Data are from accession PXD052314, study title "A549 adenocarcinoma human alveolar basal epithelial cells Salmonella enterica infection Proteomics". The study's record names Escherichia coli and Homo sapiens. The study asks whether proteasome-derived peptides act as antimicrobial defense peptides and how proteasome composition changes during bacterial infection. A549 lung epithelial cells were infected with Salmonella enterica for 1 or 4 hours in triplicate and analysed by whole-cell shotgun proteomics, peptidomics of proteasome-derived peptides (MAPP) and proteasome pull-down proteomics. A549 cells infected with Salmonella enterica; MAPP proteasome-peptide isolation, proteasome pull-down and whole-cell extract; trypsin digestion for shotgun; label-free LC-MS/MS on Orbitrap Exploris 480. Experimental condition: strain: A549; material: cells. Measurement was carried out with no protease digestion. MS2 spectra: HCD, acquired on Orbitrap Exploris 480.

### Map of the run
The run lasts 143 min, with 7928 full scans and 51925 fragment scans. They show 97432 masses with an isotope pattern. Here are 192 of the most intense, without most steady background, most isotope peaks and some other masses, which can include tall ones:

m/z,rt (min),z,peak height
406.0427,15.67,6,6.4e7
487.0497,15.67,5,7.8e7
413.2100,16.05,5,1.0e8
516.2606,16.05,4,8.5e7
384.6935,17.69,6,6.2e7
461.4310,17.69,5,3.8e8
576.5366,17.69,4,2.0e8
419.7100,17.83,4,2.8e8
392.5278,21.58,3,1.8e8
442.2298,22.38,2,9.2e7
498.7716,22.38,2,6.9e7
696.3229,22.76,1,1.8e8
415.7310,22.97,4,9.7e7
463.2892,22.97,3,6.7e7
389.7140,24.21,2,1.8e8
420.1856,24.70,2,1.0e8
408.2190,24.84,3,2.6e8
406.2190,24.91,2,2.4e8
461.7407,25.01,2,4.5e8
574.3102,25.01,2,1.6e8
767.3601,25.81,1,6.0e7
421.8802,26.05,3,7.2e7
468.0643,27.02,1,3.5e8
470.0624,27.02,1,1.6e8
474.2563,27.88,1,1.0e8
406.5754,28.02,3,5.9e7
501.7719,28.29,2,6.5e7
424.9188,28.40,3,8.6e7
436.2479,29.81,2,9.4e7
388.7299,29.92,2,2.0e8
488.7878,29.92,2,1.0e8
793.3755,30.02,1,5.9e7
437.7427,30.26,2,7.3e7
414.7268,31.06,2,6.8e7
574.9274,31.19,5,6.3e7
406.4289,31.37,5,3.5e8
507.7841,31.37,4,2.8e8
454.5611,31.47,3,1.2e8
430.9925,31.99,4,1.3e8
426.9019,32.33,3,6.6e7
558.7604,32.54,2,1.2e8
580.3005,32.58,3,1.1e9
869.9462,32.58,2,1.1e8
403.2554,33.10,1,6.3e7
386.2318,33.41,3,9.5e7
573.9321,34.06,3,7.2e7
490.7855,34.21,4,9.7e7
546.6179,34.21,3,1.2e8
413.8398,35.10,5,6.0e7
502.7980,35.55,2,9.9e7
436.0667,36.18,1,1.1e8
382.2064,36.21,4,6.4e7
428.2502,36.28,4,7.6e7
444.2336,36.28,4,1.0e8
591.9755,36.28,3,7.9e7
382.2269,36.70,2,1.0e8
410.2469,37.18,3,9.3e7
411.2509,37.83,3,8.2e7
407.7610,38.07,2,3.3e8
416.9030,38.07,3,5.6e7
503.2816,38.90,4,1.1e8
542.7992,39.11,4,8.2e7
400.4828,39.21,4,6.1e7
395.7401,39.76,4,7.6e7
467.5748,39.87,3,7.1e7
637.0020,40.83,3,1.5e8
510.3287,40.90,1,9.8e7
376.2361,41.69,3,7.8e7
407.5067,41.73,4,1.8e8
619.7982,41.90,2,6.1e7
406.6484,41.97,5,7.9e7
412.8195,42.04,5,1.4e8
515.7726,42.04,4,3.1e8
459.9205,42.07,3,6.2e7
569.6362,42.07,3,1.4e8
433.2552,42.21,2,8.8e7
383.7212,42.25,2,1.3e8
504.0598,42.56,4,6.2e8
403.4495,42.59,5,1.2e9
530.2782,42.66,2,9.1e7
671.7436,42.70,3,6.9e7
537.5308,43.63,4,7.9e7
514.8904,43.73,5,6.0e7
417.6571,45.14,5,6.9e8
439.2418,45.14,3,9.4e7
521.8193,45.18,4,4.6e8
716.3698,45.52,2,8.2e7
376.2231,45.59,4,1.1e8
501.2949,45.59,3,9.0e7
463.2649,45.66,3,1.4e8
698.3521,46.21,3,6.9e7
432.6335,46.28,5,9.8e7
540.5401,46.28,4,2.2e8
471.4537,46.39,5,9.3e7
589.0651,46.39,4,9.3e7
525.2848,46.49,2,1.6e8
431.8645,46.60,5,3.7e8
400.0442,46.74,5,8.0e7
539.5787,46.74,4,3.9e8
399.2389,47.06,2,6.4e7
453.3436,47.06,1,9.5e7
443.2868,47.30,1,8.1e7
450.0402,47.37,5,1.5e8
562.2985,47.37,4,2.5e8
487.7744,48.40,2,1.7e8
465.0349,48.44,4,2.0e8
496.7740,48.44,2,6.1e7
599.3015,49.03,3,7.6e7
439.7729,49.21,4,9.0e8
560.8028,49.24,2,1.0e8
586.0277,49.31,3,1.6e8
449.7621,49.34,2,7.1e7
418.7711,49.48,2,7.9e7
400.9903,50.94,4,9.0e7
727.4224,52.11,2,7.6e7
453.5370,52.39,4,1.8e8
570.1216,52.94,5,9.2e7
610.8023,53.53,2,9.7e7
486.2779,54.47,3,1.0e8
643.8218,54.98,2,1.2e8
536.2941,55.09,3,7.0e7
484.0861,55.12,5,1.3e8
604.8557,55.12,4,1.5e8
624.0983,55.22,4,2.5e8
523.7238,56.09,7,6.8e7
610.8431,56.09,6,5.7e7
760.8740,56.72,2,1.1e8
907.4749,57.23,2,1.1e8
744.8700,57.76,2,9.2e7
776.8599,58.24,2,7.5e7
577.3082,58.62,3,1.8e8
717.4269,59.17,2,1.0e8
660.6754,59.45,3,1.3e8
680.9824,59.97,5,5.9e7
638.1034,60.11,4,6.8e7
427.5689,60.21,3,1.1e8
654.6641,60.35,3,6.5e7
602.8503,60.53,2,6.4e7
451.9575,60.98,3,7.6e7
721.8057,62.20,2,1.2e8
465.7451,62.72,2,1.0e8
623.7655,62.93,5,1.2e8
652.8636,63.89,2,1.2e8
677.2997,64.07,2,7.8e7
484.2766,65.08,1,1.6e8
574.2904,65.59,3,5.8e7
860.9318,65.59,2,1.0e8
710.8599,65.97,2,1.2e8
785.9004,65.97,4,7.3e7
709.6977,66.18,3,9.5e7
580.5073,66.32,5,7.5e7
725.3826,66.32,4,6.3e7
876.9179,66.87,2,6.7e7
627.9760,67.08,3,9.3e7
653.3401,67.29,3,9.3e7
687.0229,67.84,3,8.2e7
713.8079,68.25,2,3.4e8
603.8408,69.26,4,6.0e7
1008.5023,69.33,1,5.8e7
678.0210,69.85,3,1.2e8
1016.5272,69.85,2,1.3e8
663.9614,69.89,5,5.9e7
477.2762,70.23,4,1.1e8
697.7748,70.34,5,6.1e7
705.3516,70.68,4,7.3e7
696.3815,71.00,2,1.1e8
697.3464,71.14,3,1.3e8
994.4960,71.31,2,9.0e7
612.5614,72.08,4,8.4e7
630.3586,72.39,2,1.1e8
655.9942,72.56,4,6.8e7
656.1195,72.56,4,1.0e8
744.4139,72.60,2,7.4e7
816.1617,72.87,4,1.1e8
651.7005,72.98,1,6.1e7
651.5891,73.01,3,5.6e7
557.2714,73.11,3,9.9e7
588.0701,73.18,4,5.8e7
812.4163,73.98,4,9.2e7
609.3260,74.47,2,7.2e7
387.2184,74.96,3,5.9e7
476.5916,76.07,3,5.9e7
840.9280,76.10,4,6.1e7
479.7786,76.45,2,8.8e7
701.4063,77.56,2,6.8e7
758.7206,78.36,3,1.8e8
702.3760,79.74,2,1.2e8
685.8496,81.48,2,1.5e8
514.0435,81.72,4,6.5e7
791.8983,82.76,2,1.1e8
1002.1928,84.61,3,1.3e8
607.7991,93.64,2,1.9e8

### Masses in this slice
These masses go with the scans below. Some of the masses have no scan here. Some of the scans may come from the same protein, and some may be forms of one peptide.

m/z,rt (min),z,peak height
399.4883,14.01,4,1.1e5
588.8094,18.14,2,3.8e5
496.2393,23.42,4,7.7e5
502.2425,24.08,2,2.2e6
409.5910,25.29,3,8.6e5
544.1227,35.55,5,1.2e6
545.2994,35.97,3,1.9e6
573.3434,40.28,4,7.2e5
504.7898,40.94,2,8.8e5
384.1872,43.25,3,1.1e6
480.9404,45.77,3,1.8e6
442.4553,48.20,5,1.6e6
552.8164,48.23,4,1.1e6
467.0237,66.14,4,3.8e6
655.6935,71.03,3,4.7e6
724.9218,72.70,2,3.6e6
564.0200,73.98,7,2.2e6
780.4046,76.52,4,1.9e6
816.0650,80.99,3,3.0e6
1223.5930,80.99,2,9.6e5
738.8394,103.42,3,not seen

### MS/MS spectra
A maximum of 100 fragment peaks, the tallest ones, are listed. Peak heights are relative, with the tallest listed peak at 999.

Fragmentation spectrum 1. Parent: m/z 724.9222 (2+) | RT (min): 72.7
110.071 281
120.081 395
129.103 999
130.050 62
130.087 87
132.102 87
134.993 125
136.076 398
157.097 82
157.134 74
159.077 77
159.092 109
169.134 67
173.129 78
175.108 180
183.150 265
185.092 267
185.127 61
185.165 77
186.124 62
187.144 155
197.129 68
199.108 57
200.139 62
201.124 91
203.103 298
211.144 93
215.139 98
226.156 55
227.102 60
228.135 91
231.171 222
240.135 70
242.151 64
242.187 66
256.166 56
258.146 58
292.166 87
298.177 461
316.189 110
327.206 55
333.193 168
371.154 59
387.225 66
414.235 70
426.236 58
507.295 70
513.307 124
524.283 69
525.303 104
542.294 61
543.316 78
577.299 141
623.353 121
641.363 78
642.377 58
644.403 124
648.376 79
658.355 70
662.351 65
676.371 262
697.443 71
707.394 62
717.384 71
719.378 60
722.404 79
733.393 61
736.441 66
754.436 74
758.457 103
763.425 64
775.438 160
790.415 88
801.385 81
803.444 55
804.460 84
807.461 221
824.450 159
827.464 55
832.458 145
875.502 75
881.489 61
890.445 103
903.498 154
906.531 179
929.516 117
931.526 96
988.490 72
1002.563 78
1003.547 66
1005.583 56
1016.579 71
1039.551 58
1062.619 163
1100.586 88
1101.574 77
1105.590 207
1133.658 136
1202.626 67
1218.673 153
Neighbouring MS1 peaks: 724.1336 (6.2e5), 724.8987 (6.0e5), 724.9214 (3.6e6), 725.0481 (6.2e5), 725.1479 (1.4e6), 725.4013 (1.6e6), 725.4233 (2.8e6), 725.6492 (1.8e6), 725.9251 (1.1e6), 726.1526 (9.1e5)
Proposed peptide: TTIAGVVYKDGIVL (prob. 99%)
Assignments: 132.102 y1; 136.076 Y immonium; 175.108 a2; 185.092 b2-H2O; 203.103 b2; 228.135 int. AGV; 231.171 y2; 242.151 int. IAG; 256.166 int. GVV; 298.177 b3-H2O; 316.189 b3; 327.206 int. AGVV; 387.225 b4; 414.235 int. KDGI; 426.236 b5-H2O; 525.303 b6-H2O; 543.316 b6; 642.377 b7; 644.403 y6; 807.461 y7; 906.531 y8; 1062.619 y10; 1105.590 b11; 1133.658 y11; 1218.673 b12

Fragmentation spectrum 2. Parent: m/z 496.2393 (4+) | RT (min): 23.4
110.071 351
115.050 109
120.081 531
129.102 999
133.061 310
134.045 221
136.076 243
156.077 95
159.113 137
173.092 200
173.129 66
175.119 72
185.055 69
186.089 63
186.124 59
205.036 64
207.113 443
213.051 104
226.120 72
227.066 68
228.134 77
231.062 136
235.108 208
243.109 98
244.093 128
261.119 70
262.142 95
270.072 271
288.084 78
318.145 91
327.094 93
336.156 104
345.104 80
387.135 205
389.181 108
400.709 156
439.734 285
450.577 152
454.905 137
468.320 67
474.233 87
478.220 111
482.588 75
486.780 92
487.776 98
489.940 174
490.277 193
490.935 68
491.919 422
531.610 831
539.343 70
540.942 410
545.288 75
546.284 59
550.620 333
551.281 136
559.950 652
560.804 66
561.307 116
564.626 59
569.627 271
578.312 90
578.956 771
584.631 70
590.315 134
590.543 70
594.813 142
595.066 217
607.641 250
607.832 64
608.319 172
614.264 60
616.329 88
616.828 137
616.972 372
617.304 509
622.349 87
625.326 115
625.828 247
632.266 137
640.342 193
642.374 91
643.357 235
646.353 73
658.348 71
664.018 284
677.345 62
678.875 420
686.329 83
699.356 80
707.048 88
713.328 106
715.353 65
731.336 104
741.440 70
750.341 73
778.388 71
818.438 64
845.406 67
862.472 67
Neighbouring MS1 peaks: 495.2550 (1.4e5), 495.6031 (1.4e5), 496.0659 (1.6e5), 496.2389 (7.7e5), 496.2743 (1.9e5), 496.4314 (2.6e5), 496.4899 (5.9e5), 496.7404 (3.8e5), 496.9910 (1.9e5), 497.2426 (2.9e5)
Proposed peptide: not identified

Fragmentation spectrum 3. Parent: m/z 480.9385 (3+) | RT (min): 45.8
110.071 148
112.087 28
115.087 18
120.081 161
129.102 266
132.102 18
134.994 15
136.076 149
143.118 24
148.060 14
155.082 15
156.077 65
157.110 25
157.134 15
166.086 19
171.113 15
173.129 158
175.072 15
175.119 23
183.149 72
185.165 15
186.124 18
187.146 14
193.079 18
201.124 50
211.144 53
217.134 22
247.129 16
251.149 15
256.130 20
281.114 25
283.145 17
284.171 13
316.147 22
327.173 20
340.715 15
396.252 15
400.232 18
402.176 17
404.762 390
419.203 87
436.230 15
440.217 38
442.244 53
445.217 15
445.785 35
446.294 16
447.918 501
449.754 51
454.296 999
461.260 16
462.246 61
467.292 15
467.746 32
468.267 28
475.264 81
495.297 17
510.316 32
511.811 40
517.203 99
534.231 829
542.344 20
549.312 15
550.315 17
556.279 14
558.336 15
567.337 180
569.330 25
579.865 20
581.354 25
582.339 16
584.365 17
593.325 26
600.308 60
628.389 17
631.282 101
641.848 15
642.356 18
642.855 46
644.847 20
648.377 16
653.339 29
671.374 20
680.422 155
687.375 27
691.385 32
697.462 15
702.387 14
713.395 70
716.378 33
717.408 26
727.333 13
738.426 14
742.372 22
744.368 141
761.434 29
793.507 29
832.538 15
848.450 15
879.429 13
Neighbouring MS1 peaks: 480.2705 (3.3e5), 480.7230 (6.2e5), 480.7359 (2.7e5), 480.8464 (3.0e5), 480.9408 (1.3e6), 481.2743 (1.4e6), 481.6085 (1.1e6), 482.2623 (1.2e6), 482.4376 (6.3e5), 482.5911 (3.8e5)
Proposed peptide: RFDDPLLGPRRV (prob. 99%)
Assignments: 112.087 R-NH3 immonium; 120.081 F immonium; 143.118 int. LG-CO; 155.082 int. GP; 171.113 int. LG; 183.149 int. PL-CO; 211.144 int. PL; 284.171 y5-NH3(2+); 316.147 b5(2+); 340.715 y6-NH3(2+); 402.176 b3-NH3; 419.203 b3; 445.785 y8-NH3(2+); 454.296 y8(2+); 475.264 precursor-NH3(3+); 510.316 y4-NH3; 511.811 y9(2+); 517.203 b4-NH3; 534.231 b4; 567.337 y5-NH3; 569.330 y10(2+); 584.365 y5; 631.282 b5; 642.855 y11(2+); 680.422 y6-NH3; 716.378 a6; 727.333 b6-NH3; 744.368 b6; 793.507 y7-NH3

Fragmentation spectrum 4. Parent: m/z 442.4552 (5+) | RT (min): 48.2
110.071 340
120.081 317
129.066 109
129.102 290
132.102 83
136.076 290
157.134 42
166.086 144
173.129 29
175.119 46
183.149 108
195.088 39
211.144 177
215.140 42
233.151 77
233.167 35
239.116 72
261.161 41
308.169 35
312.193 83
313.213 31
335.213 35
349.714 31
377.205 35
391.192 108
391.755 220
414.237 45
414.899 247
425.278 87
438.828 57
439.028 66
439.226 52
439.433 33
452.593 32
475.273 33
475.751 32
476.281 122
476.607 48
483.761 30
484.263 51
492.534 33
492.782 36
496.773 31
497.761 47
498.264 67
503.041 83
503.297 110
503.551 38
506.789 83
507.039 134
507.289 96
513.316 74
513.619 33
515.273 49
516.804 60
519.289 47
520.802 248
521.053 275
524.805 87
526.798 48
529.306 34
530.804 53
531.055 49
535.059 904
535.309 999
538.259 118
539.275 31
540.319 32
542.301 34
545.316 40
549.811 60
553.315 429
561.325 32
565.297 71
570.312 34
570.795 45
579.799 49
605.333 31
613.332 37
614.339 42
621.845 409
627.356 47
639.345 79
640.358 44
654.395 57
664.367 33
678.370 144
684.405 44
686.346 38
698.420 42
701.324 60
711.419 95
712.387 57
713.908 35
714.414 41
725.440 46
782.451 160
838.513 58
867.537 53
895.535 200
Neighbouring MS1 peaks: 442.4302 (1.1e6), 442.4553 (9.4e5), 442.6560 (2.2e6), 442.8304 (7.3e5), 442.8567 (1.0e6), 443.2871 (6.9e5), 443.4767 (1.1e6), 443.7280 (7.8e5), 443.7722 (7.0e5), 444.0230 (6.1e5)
Proposed peptide: AGALRAIEALHGHELRPGRAL (prob. 99%)
Assignments: 110.071 H immonium; 129.066 b2; 132.102 y1; 335.213 y6(2+); 391.755 y7(2+); 414.899 y11(3+); 452.593 y12(3+); 475.273 b10-NH3(2+); 513.316 y5; 519.289 y14(3+); 524.805 y9(2+); 540.319 b6; 553.315 y10(2+); 613.332 y11-NH3(2+); 621.845 y11(2+); 640.358 b13-H2O(2+); 713.908 y13(2+); 714.414 y13(2+) isotope; 782.451 b8

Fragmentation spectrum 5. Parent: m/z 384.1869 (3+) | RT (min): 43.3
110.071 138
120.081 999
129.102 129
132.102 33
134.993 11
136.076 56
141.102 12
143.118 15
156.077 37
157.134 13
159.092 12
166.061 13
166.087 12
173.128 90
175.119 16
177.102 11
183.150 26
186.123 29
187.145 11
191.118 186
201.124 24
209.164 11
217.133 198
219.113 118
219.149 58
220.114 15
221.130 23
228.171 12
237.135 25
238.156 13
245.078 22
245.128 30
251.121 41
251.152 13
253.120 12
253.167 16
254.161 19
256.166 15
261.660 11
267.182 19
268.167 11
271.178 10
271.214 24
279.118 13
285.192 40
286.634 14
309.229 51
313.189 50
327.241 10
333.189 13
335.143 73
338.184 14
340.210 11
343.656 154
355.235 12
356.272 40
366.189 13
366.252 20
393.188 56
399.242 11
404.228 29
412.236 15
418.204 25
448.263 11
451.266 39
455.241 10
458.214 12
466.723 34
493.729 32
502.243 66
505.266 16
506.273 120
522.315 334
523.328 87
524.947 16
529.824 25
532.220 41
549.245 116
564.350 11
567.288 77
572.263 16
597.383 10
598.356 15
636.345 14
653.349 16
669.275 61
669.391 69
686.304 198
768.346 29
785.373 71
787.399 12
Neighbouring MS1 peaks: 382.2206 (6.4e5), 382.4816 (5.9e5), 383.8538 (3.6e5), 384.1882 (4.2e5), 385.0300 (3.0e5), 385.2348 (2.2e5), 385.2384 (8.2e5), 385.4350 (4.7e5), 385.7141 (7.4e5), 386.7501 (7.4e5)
Proposed peptide: FAFVHMREN (prob. 99%)
Assignments: 110.071 H immonium; 120.081 F immonium; 191.118 a2; 219.113 b2; 237.135 int. VH; 245.078 y2-NH3; 335.143 y5-NH3(2+); 338.184 a3; 343.656 y5(2+); 393.188 y6(2+); 418.204 y3; 455.241 int. AFVH; 458.214 y7-NH3(2+); 466.723 y7(2+); 493.729 y8-NH3(2+); 502.243 y8(2+); 532.220 y4-NH3; 549.245 y4; 669.275 y5-NH3; 686.304 y5; 768.346 y6-NH3; 785.373 y6

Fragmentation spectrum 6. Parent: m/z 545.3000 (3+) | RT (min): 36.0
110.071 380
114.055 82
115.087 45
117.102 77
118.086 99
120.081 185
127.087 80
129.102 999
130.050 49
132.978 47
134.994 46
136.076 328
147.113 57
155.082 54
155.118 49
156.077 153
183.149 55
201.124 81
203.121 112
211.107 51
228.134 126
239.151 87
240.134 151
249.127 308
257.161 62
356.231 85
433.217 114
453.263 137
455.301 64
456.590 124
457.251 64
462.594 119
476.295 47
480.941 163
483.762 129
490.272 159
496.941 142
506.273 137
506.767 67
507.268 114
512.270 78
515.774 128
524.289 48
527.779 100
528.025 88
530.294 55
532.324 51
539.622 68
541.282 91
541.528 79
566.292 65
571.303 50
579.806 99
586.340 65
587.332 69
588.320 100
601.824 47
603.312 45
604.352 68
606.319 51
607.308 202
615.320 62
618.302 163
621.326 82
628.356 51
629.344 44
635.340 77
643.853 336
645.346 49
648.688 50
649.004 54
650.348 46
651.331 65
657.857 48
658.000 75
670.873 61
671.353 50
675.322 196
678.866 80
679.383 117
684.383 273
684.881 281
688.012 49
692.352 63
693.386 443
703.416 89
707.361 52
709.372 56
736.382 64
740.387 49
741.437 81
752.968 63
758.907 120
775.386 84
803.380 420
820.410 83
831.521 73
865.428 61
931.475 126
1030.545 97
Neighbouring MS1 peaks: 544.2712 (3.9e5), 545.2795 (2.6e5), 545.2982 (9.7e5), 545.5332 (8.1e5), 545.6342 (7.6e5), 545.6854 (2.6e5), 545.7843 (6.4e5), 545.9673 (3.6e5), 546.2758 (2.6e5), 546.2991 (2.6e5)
Proposed peptide: (ac)-AYRGQGQKVQKVMV (prob. 99%)
Assignments: 114.055 b1; 118.086 y1; 136.076 Y immonium; 249.127 y2; 356.231 int. QKV; 433.217 b3; 453.263 y12(3+); 455.301 int. VQKV; 476.295 y4; 506.767 b9-H2O(2+); 507.268 b9-NH3(2+); 515.774 b9(2+); 539.622 precursor-NH3(3+); 579.806 b10(2+); 604.352 y5; 618.302 b5; 635.340 b11-NH3(2+); 643.853 b11(2+); 670.873 y12-NH3(2+); 675.322 b6; 684.383 b12-H2O(2+); 684.881 b12-H2O(2+) isotope; 693.386 b12(2+); 703.416 y6; 758.907 b13(2+); 775.386 a7; 803.380 b7; 931.475 b8; 1030.545 b9

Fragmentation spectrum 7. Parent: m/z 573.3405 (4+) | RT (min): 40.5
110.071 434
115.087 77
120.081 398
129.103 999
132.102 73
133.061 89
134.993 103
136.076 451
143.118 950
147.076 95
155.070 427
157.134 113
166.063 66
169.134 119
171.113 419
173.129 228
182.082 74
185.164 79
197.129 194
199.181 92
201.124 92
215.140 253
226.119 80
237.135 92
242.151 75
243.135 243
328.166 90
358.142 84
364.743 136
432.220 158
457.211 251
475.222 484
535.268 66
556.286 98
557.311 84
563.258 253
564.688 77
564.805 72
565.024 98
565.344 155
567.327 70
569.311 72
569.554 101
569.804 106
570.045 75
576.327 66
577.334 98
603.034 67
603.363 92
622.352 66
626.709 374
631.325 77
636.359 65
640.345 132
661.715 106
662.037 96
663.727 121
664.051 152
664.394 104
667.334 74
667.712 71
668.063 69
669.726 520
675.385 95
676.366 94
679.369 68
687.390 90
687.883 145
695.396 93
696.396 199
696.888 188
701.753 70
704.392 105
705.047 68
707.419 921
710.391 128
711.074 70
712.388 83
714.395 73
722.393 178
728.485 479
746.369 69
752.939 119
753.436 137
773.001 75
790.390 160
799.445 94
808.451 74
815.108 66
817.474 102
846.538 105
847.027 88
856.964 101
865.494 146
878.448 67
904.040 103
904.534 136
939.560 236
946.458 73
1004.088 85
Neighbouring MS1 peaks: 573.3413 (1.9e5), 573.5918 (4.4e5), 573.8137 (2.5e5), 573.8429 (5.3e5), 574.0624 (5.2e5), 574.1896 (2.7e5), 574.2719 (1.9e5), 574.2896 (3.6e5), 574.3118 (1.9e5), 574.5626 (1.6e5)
Proposed peptide: AVLEADFAKRGYKLPKVRKT (prob. 90%)
Assignments: 120.081 F immonium; 136.076 Y immonium; 143.118 a2; 171.113 b2; 364.743 y6(2+); 564.688 y14(3+); 565.024 y14(3+) isotope; 603.034 y15(3+); 603.363 y15(3+) isotope; 626.709 y16(3+); 669.726 y17(3+); 707.419 y18(3+); 728.485 y6; 746.369 b7; 773.001 y13(2+); 846.538 y14(2+); 904.040 y15(2+); 904.534 y15(2+) isotope; 939.560 y16(2+); 1004.088 y17(2+)

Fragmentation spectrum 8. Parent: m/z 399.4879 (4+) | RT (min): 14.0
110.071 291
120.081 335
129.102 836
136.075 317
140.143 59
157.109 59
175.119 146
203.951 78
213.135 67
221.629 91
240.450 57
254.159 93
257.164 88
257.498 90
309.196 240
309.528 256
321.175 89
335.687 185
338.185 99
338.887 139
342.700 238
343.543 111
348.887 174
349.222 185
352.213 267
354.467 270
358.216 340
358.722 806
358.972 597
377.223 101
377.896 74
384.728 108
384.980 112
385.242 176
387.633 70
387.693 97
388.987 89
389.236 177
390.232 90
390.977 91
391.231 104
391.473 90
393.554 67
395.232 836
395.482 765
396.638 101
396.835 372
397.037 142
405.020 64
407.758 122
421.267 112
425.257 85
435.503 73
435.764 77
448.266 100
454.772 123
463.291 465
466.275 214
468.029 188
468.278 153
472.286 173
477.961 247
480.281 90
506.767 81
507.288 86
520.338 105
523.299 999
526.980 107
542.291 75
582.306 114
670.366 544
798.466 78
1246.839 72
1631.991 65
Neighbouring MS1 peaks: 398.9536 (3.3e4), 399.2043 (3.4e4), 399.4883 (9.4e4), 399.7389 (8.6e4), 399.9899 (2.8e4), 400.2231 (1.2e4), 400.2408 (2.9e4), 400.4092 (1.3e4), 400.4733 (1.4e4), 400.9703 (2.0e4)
Proposed peptide: RERNKIKFGKRY (prob. 99%)
Assignments: 120.081 F immonium; 136.075 Y immonium; 221.629 b3(2+); 309.196 b7(3+); 309.528 b7(3+) isotope; 335.687 y5(2+); 338.185 y2; 342.700 b5(2+); 358.216 b8(3+); 377.223 b9(3+); 390.232 b6-H2O(2+); 395.232 precursor-NH3(4+); 395.482 precursor-NH3(4+) isotope; 448.266 y3-H2O; 454.772 b7-NH3(2+); 463.291 b7(2+); 466.275 y3; 480.281 y11(3+); 523.299 y4; 670.366 y5; 798.466 y6

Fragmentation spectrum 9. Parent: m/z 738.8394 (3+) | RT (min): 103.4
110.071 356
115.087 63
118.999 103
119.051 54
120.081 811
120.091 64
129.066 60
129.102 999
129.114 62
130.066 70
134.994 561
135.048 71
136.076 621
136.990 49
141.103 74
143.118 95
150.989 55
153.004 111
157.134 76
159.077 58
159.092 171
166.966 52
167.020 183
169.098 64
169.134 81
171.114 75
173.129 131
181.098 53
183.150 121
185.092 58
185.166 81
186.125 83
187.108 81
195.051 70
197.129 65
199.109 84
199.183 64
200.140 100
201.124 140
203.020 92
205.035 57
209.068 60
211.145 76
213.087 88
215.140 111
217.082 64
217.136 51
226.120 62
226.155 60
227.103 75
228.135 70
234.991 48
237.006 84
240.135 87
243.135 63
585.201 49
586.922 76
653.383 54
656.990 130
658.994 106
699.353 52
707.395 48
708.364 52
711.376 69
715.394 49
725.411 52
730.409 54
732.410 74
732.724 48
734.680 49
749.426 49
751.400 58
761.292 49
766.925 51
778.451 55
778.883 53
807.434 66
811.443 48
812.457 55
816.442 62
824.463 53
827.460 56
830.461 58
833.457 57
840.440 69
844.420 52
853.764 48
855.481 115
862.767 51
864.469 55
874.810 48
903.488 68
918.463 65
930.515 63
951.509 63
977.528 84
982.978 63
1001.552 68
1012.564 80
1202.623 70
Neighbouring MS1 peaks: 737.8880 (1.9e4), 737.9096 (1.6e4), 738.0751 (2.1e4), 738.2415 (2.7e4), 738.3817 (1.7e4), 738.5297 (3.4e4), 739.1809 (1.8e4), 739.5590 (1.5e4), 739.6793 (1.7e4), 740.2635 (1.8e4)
Proposed peptide: unknown

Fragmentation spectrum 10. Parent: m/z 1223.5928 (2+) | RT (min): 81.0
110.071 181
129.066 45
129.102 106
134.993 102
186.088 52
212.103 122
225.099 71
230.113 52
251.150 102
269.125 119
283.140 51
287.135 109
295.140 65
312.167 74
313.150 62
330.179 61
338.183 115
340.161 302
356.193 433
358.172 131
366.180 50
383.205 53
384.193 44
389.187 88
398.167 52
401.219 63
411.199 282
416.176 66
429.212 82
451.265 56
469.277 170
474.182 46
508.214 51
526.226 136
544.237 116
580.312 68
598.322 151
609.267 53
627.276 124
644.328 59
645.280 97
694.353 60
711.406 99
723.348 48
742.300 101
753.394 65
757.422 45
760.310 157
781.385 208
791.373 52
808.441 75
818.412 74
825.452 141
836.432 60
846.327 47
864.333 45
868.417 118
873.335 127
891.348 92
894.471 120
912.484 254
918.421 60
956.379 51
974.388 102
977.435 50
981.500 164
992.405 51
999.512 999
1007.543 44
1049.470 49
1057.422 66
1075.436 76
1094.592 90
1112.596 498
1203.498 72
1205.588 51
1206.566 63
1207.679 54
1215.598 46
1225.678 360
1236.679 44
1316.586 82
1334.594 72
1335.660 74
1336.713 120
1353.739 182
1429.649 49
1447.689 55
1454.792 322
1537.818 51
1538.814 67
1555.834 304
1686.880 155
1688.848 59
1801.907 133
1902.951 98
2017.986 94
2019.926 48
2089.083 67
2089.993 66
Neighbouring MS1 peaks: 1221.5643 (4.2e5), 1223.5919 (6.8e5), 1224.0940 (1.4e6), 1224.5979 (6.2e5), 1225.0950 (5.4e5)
Proposed peptide: GAGTAADTDMTTQLISSNLELHSL (prob. 99%)
Assignments: 110.071 H immonium; 129.066 b2; 186.088 b3; 212.103 int. TQ-H2O; 225.099 int. HS; 230.113 int. TQ; 251.150 int. LH; 269.125 b4-H2O; 287.135 b4; 330.179 a5; 338.183 y3-H2O; 340.161 b5-H2O; 356.193 y3; 358.172 b5; 401.219 a6; 411.199 b6-H2O; 429.212 b6; 451.265 y4-H2O; 469.277 y4; 526.226 b7-H2O; 544.237 b7; 580.312 y5-H2O; 598.322 y5; 627.276 b8-H2O; 645.280 b8; 711.406 y6; 742.300 b9-H2O; 760.310 b9; 825.452 y7; 873.335 b10-H2O; 891.348 b10; 894.471 y8-H2O; 912.484 y8; 974.388 b11-H2O; 981.500 y9-H2O; 992.405 b11; 999.512 y9; 1075.436 b12-H2O; 1094.592 y10-H2O; 1112.596 y10; 1203.498 b13-H2O; 1207.679 y11-H2O; 1225.678 y11; 1316.586 b14-H2O; 1334.594 b14; 1336.713 y12-NH3; 1353.739 y12; 1429.649 b15-H2O; 1447.689 b15; 1454.792 y13; 1537.818 y14-H2O; 1538.814 y14-NH3; 1555.834 y14; 1686.880 y15; 1801.907 y16; 1902.951 y17; 2017.986 y18

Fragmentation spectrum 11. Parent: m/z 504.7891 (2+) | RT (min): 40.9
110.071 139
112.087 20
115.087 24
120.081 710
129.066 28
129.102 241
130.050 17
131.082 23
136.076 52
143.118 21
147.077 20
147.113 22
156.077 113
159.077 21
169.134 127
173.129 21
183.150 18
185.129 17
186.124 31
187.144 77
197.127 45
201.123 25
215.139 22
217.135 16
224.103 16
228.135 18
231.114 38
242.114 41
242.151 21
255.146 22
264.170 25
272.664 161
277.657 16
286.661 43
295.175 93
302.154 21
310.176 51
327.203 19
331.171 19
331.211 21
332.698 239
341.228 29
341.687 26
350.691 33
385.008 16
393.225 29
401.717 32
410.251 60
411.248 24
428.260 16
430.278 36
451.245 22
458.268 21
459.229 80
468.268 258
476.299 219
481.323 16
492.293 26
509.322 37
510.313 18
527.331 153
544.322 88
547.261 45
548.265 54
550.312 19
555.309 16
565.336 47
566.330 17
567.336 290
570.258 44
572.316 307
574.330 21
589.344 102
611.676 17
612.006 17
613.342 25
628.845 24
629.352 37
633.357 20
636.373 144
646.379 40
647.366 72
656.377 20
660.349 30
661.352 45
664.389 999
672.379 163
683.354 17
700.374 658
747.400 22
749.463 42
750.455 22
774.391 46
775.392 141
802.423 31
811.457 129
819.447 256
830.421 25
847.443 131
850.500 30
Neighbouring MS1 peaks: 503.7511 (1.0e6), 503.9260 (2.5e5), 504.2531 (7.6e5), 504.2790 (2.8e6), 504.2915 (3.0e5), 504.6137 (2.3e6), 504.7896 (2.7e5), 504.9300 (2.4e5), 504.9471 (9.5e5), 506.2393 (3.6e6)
Proposed peptide: GTTIAGVVYK (prob. 90%)
Assignments: 129.102 y1-H2O; 131.082 a2; 136.076 Y immonium; 147.113 y1; 159.077 b2; 242.114 b3-H2O; 310.176 y2; 565.336 y5; 636.373 y6; 749.463 y7; 850.500 y8
Another precursor seems to contribute: SSRAGLQFPVGRVH [z=3] - 156.077 y1; 255.146 y2; 331.171 b3; 411.248 y3; 459.229 b5; 468.268 y4; 567.336 y5; 572.316 b6; 664.389 y6; 700.374 b7; 811.457 y7; 847.443 b8

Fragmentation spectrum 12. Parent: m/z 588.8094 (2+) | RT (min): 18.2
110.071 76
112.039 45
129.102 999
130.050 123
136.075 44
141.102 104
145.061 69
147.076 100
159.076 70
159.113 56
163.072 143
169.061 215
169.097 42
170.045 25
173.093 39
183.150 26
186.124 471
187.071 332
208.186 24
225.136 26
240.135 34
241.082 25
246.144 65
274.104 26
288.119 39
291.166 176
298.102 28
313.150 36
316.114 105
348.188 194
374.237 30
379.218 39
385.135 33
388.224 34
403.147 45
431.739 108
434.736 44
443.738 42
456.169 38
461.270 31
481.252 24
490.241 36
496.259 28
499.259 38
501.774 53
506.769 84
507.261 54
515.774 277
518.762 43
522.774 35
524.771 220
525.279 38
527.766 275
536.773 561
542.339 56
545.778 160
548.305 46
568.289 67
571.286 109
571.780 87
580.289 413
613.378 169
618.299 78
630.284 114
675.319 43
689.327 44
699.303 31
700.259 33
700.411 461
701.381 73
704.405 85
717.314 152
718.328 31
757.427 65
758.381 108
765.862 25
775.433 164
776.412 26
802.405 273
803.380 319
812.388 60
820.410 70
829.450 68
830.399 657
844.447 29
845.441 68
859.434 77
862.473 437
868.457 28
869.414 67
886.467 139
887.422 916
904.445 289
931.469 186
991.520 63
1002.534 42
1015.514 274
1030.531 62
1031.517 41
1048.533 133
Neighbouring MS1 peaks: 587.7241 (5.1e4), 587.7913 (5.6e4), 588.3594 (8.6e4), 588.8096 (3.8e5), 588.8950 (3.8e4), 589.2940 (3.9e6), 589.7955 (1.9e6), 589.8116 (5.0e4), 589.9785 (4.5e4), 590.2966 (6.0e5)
Against scan 6, this peptide measures about 457.27 Da lighter. Shared peaks include scan 6's b5, b6, b7, b8, b9 and b9(2+). Shifted by that mass: scan 6's y5 to 147.076 (y1 here), y6 to 246.144 (y2 here).
Proposed peptide: (ac)-AYRGQGQKVQ (prob. 90%)
Assignments: 130.050 y1-NH3; 136.075 Y immonium; 147.076 y1; 246.144 y2; 374.237 y3; 490.241 b4; 506.769 b9-H2O(2+); 507.261 b9-NH3(2+); 515.774 b9(2+); 580.289 precursor-NH3(2+); 618.299 b5; 675.319 b6; 803.380 b7; 931.469 b8; 1030.531 b9

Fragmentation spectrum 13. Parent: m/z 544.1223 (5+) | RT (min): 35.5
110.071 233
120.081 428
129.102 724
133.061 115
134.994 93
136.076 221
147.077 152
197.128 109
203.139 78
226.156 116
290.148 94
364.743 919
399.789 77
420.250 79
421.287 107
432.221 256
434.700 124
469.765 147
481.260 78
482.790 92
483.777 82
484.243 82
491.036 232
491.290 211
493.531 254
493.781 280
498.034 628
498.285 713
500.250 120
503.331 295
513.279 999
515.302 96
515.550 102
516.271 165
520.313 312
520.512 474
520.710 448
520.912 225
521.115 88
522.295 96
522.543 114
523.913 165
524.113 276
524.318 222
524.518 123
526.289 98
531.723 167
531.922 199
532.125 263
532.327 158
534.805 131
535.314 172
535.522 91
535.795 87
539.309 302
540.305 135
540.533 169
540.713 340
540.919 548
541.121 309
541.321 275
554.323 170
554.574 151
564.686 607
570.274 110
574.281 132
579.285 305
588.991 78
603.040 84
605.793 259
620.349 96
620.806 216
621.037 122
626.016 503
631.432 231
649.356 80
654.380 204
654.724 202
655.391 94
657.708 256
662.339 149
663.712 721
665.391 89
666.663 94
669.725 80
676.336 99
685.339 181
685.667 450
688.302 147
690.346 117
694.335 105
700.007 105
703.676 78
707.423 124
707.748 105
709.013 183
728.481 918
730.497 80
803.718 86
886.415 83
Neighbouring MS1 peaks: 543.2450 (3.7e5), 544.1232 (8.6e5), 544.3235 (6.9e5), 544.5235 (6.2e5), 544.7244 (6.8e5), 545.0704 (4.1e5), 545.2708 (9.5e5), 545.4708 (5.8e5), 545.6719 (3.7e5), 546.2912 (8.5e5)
Compared with scan 7, this peptide measures about 426.24 Da heavier. The peaks in common include that scan's y6, y6(2+), y14(3+), y17(3+) and y18(3+).
Proposed peptide: RRNAVLEADFAKRGYKLPKVRKT (prob. 90%)
Assignments: 120.081 F immonium; 136.076 Y immonium; 364.743 y6(2+); 420.250 b7(2+); 421.287 y7(2+); 481.260 b4-NH3; 498.285 b4; 503.331 y4; 513.279 b9(2+); 540.713 precursor-NH3(5+); 564.686 y14(3+); 626.016 b16(3+); 631.432 y5; 663.712 b17(3+); 669.725 y17(3+); 707.423 y18(3+); 728.481 y6

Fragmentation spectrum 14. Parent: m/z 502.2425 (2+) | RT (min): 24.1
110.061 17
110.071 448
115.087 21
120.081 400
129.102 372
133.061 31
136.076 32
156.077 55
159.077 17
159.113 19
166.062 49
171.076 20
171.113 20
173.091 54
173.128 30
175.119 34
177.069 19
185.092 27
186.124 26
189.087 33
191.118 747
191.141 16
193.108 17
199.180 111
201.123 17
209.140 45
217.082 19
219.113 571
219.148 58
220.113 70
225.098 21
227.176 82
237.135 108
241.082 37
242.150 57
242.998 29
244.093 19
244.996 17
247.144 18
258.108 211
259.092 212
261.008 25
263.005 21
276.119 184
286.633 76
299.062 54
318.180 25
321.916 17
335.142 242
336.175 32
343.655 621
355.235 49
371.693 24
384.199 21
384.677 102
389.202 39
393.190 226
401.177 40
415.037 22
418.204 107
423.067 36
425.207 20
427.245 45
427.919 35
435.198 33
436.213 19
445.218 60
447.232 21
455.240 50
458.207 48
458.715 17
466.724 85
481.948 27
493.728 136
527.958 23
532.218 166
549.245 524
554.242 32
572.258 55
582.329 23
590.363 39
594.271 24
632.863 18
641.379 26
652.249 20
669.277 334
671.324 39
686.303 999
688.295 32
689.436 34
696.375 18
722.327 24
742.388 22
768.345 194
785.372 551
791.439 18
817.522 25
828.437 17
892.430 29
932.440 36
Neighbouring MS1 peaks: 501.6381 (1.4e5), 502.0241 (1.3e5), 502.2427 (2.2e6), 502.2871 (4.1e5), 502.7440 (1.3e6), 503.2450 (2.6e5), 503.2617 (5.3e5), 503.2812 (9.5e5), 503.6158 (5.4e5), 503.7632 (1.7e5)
Against scan 5, the neutral mass is about 147.07 Da lighter. Recurring here: that scan's y3, y4, y5, y5(2+), y6, y6(2+) and y7(2+).
Proposed peptide: AFVHMREN (prob. 99%)
Assignments: 110.071 H immonium; 120.081 F immonium; 133.061 y1; 191.118 a2; 209.140 int. VH-CO; 219.113 b2; 219.148 int. FV-CO; 237.135 int. VH; 244.093 y2-H2O; 247.144 int. FV; 318.180 b3; 335.142 y5-NH3(2+); 343.655 y5(2+); 371.693 b6(2+); 384.677 y6-NH3(2+); 393.190 y6(2+); 401.177 y3-NH3; 418.204 y3; 425.207 int. HMR; 427.245 a4; 436.213 b7(2+); 455.240 b4; 458.207 y7-NH3(2+); 466.724 y7(2+); 493.728 precursor-NH3(2+); 532.218 y4-NH3; 549.245 y4; 669.277 y5-NH3; 686.303 y5; 742.388 b6; 768.345 y6-NH3; 785.372 y6; 932.440 y7

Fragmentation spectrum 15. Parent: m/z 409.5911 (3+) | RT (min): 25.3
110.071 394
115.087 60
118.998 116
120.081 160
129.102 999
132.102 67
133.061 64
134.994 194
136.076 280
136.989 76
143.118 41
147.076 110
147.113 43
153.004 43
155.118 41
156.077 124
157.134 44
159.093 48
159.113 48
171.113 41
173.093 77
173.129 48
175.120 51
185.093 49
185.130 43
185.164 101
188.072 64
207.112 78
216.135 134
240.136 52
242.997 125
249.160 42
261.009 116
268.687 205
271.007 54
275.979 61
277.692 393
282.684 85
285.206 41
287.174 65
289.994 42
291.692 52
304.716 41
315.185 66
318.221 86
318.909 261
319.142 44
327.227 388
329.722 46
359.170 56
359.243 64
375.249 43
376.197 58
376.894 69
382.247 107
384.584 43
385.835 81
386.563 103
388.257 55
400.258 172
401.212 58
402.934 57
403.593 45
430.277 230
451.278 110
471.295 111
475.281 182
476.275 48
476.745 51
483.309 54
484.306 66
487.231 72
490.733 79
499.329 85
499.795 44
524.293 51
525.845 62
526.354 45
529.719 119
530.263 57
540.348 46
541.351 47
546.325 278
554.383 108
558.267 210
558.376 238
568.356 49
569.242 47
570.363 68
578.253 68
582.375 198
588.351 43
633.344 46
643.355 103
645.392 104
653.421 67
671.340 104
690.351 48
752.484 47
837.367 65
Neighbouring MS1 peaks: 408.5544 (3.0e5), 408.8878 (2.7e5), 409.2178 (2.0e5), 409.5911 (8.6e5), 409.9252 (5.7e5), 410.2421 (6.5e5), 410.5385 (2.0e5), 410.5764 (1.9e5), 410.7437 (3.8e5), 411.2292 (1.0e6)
Proposed peptide: RKPSLVASKLAG (prob. 90%)
Assignments: 147.076 y2; 282.684 b5-H2O(2+); 285.206 b2; 291.692 b5(2+); 388.257 y4; 403.593 precursor-H2O(3+); 451.278 b4-H2O; 475.281 y5; 484.306 b9(2+); 546.325 y6; 554.383 a5; 582.375 b5; 645.392 y7; 752.484 b7

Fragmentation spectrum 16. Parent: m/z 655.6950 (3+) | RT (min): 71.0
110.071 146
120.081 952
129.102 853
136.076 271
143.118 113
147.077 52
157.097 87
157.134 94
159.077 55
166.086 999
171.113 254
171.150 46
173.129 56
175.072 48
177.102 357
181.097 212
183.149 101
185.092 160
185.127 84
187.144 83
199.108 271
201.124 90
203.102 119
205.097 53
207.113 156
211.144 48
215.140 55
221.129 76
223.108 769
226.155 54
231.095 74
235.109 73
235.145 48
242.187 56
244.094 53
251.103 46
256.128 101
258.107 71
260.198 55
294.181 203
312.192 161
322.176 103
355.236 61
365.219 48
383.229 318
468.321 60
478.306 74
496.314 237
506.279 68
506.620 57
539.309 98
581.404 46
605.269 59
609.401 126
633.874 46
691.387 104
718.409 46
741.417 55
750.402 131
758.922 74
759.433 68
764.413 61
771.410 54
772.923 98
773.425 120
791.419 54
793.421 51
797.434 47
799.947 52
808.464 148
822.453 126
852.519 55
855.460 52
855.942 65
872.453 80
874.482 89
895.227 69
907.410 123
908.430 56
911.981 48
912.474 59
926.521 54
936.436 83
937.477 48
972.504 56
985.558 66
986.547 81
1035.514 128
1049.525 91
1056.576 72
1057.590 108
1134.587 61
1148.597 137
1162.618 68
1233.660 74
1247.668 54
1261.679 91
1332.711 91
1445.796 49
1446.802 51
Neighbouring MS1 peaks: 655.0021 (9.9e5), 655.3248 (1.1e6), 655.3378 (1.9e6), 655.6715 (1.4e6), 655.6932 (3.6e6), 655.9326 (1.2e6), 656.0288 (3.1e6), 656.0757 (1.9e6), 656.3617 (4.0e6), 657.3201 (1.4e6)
Proposed peptide: PTLALLKDGKTQDYVVGF (prob. 99%)
Assignments: 120.081 F immonium; 129.102 int. VG-CO; 136.076 Y immonium; 157.097 int. VG; 157.134 int. LA-CO; 166.086 y1; 171.113 a2; 181.097 b2-H2O; 185.127 int. LA; 187.144 int. TL-CO; 199.108 b2; 205.097 y2-H2O; 215.140 int. TL; 223.108 y2; 242.187 int. LK; 244.094 int. QD; 294.181 b3-H2O; 312.192 b3; 322.176 y3; 355.236 a4; 365.219 b4-H2O; 383.229 b4; 468.321 a5; 478.306 b5-H2O; 496.314 b5; 581.404 a6; 609.401 b6; 633.874 b12(2+); 691.387 b13(2+); 764.413 b14-NH3(2+); 772.923 b14(2+); 773.425 b14(2+) isotope; 822.453 b15(2+); 852.519 b8

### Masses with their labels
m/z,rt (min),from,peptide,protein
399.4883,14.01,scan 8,RERNKIKFGKRY,LARS1
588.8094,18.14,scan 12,(ac)-AYRGQGQKVQ,SNRPE
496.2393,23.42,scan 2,unknown,-
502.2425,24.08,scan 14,AFVHMREN,RBM14
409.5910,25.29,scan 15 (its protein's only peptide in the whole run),RKPSLVASKLAG,ARPP19 (rests on one peptide)
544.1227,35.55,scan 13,RRNAVLEADFAKRGYKLPKVRKT,PSMB7
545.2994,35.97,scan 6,(ac)-AYRGQGQKVQKVMV,SNRPE
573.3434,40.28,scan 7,AVLEADFAKRGYKLPKVRKT,PSMB7
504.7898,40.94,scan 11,GTTIAGVVYK,PSMB7
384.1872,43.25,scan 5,FAFVHMREN,RBM14
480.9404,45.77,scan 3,RFDDPLLGPRRV,LARS1
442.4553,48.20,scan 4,AGALRAIEALHGHELRPGRAL,RBM14
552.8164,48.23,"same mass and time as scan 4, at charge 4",AGALRAIEALHGHELRPGRAL,RBM14
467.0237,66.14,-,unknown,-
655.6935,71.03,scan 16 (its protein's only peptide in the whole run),PTLALLKDGKTQDYVVGF,TXNDC9 (rests on one peptide)
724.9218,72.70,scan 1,TTIAGVVYKDGIVL,PSMB7
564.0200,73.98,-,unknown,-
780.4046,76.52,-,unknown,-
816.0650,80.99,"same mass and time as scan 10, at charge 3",GAGTAADTDMTTQLISSNLELHSL,PSMB7
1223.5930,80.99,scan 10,GAGTAADTDMTTQLISSNLELHSL,PSMB7
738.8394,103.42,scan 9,unknown,-

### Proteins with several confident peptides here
- Scans 1, 7, 10, 11 and 13: 5 peptides of Proteasome subunit beta type-7 (PSMB7, Q99436). These scans cover residues 20-57 and 88-111 of its 277 residues.
- Scans 3 and 8: 2 peptides of Leucine--tRNA ligase, cytoplasmic (LARS1, Q9P2J5). These scans cover residues 226-237 and 1117-1128 of its 1176 residues.
- Scans 4, 5 and 14: 3 peptides of RNA-binding protein 14 (RBM14, Q96PK6). These scans cover residues 37-66 of its 669 residues.
- Scans 6 and 12: 2 peptides of Small nuclear ribonucleoprotein E (SNRPE, P62304). These scans cover residues 2-15 of its 92 residues.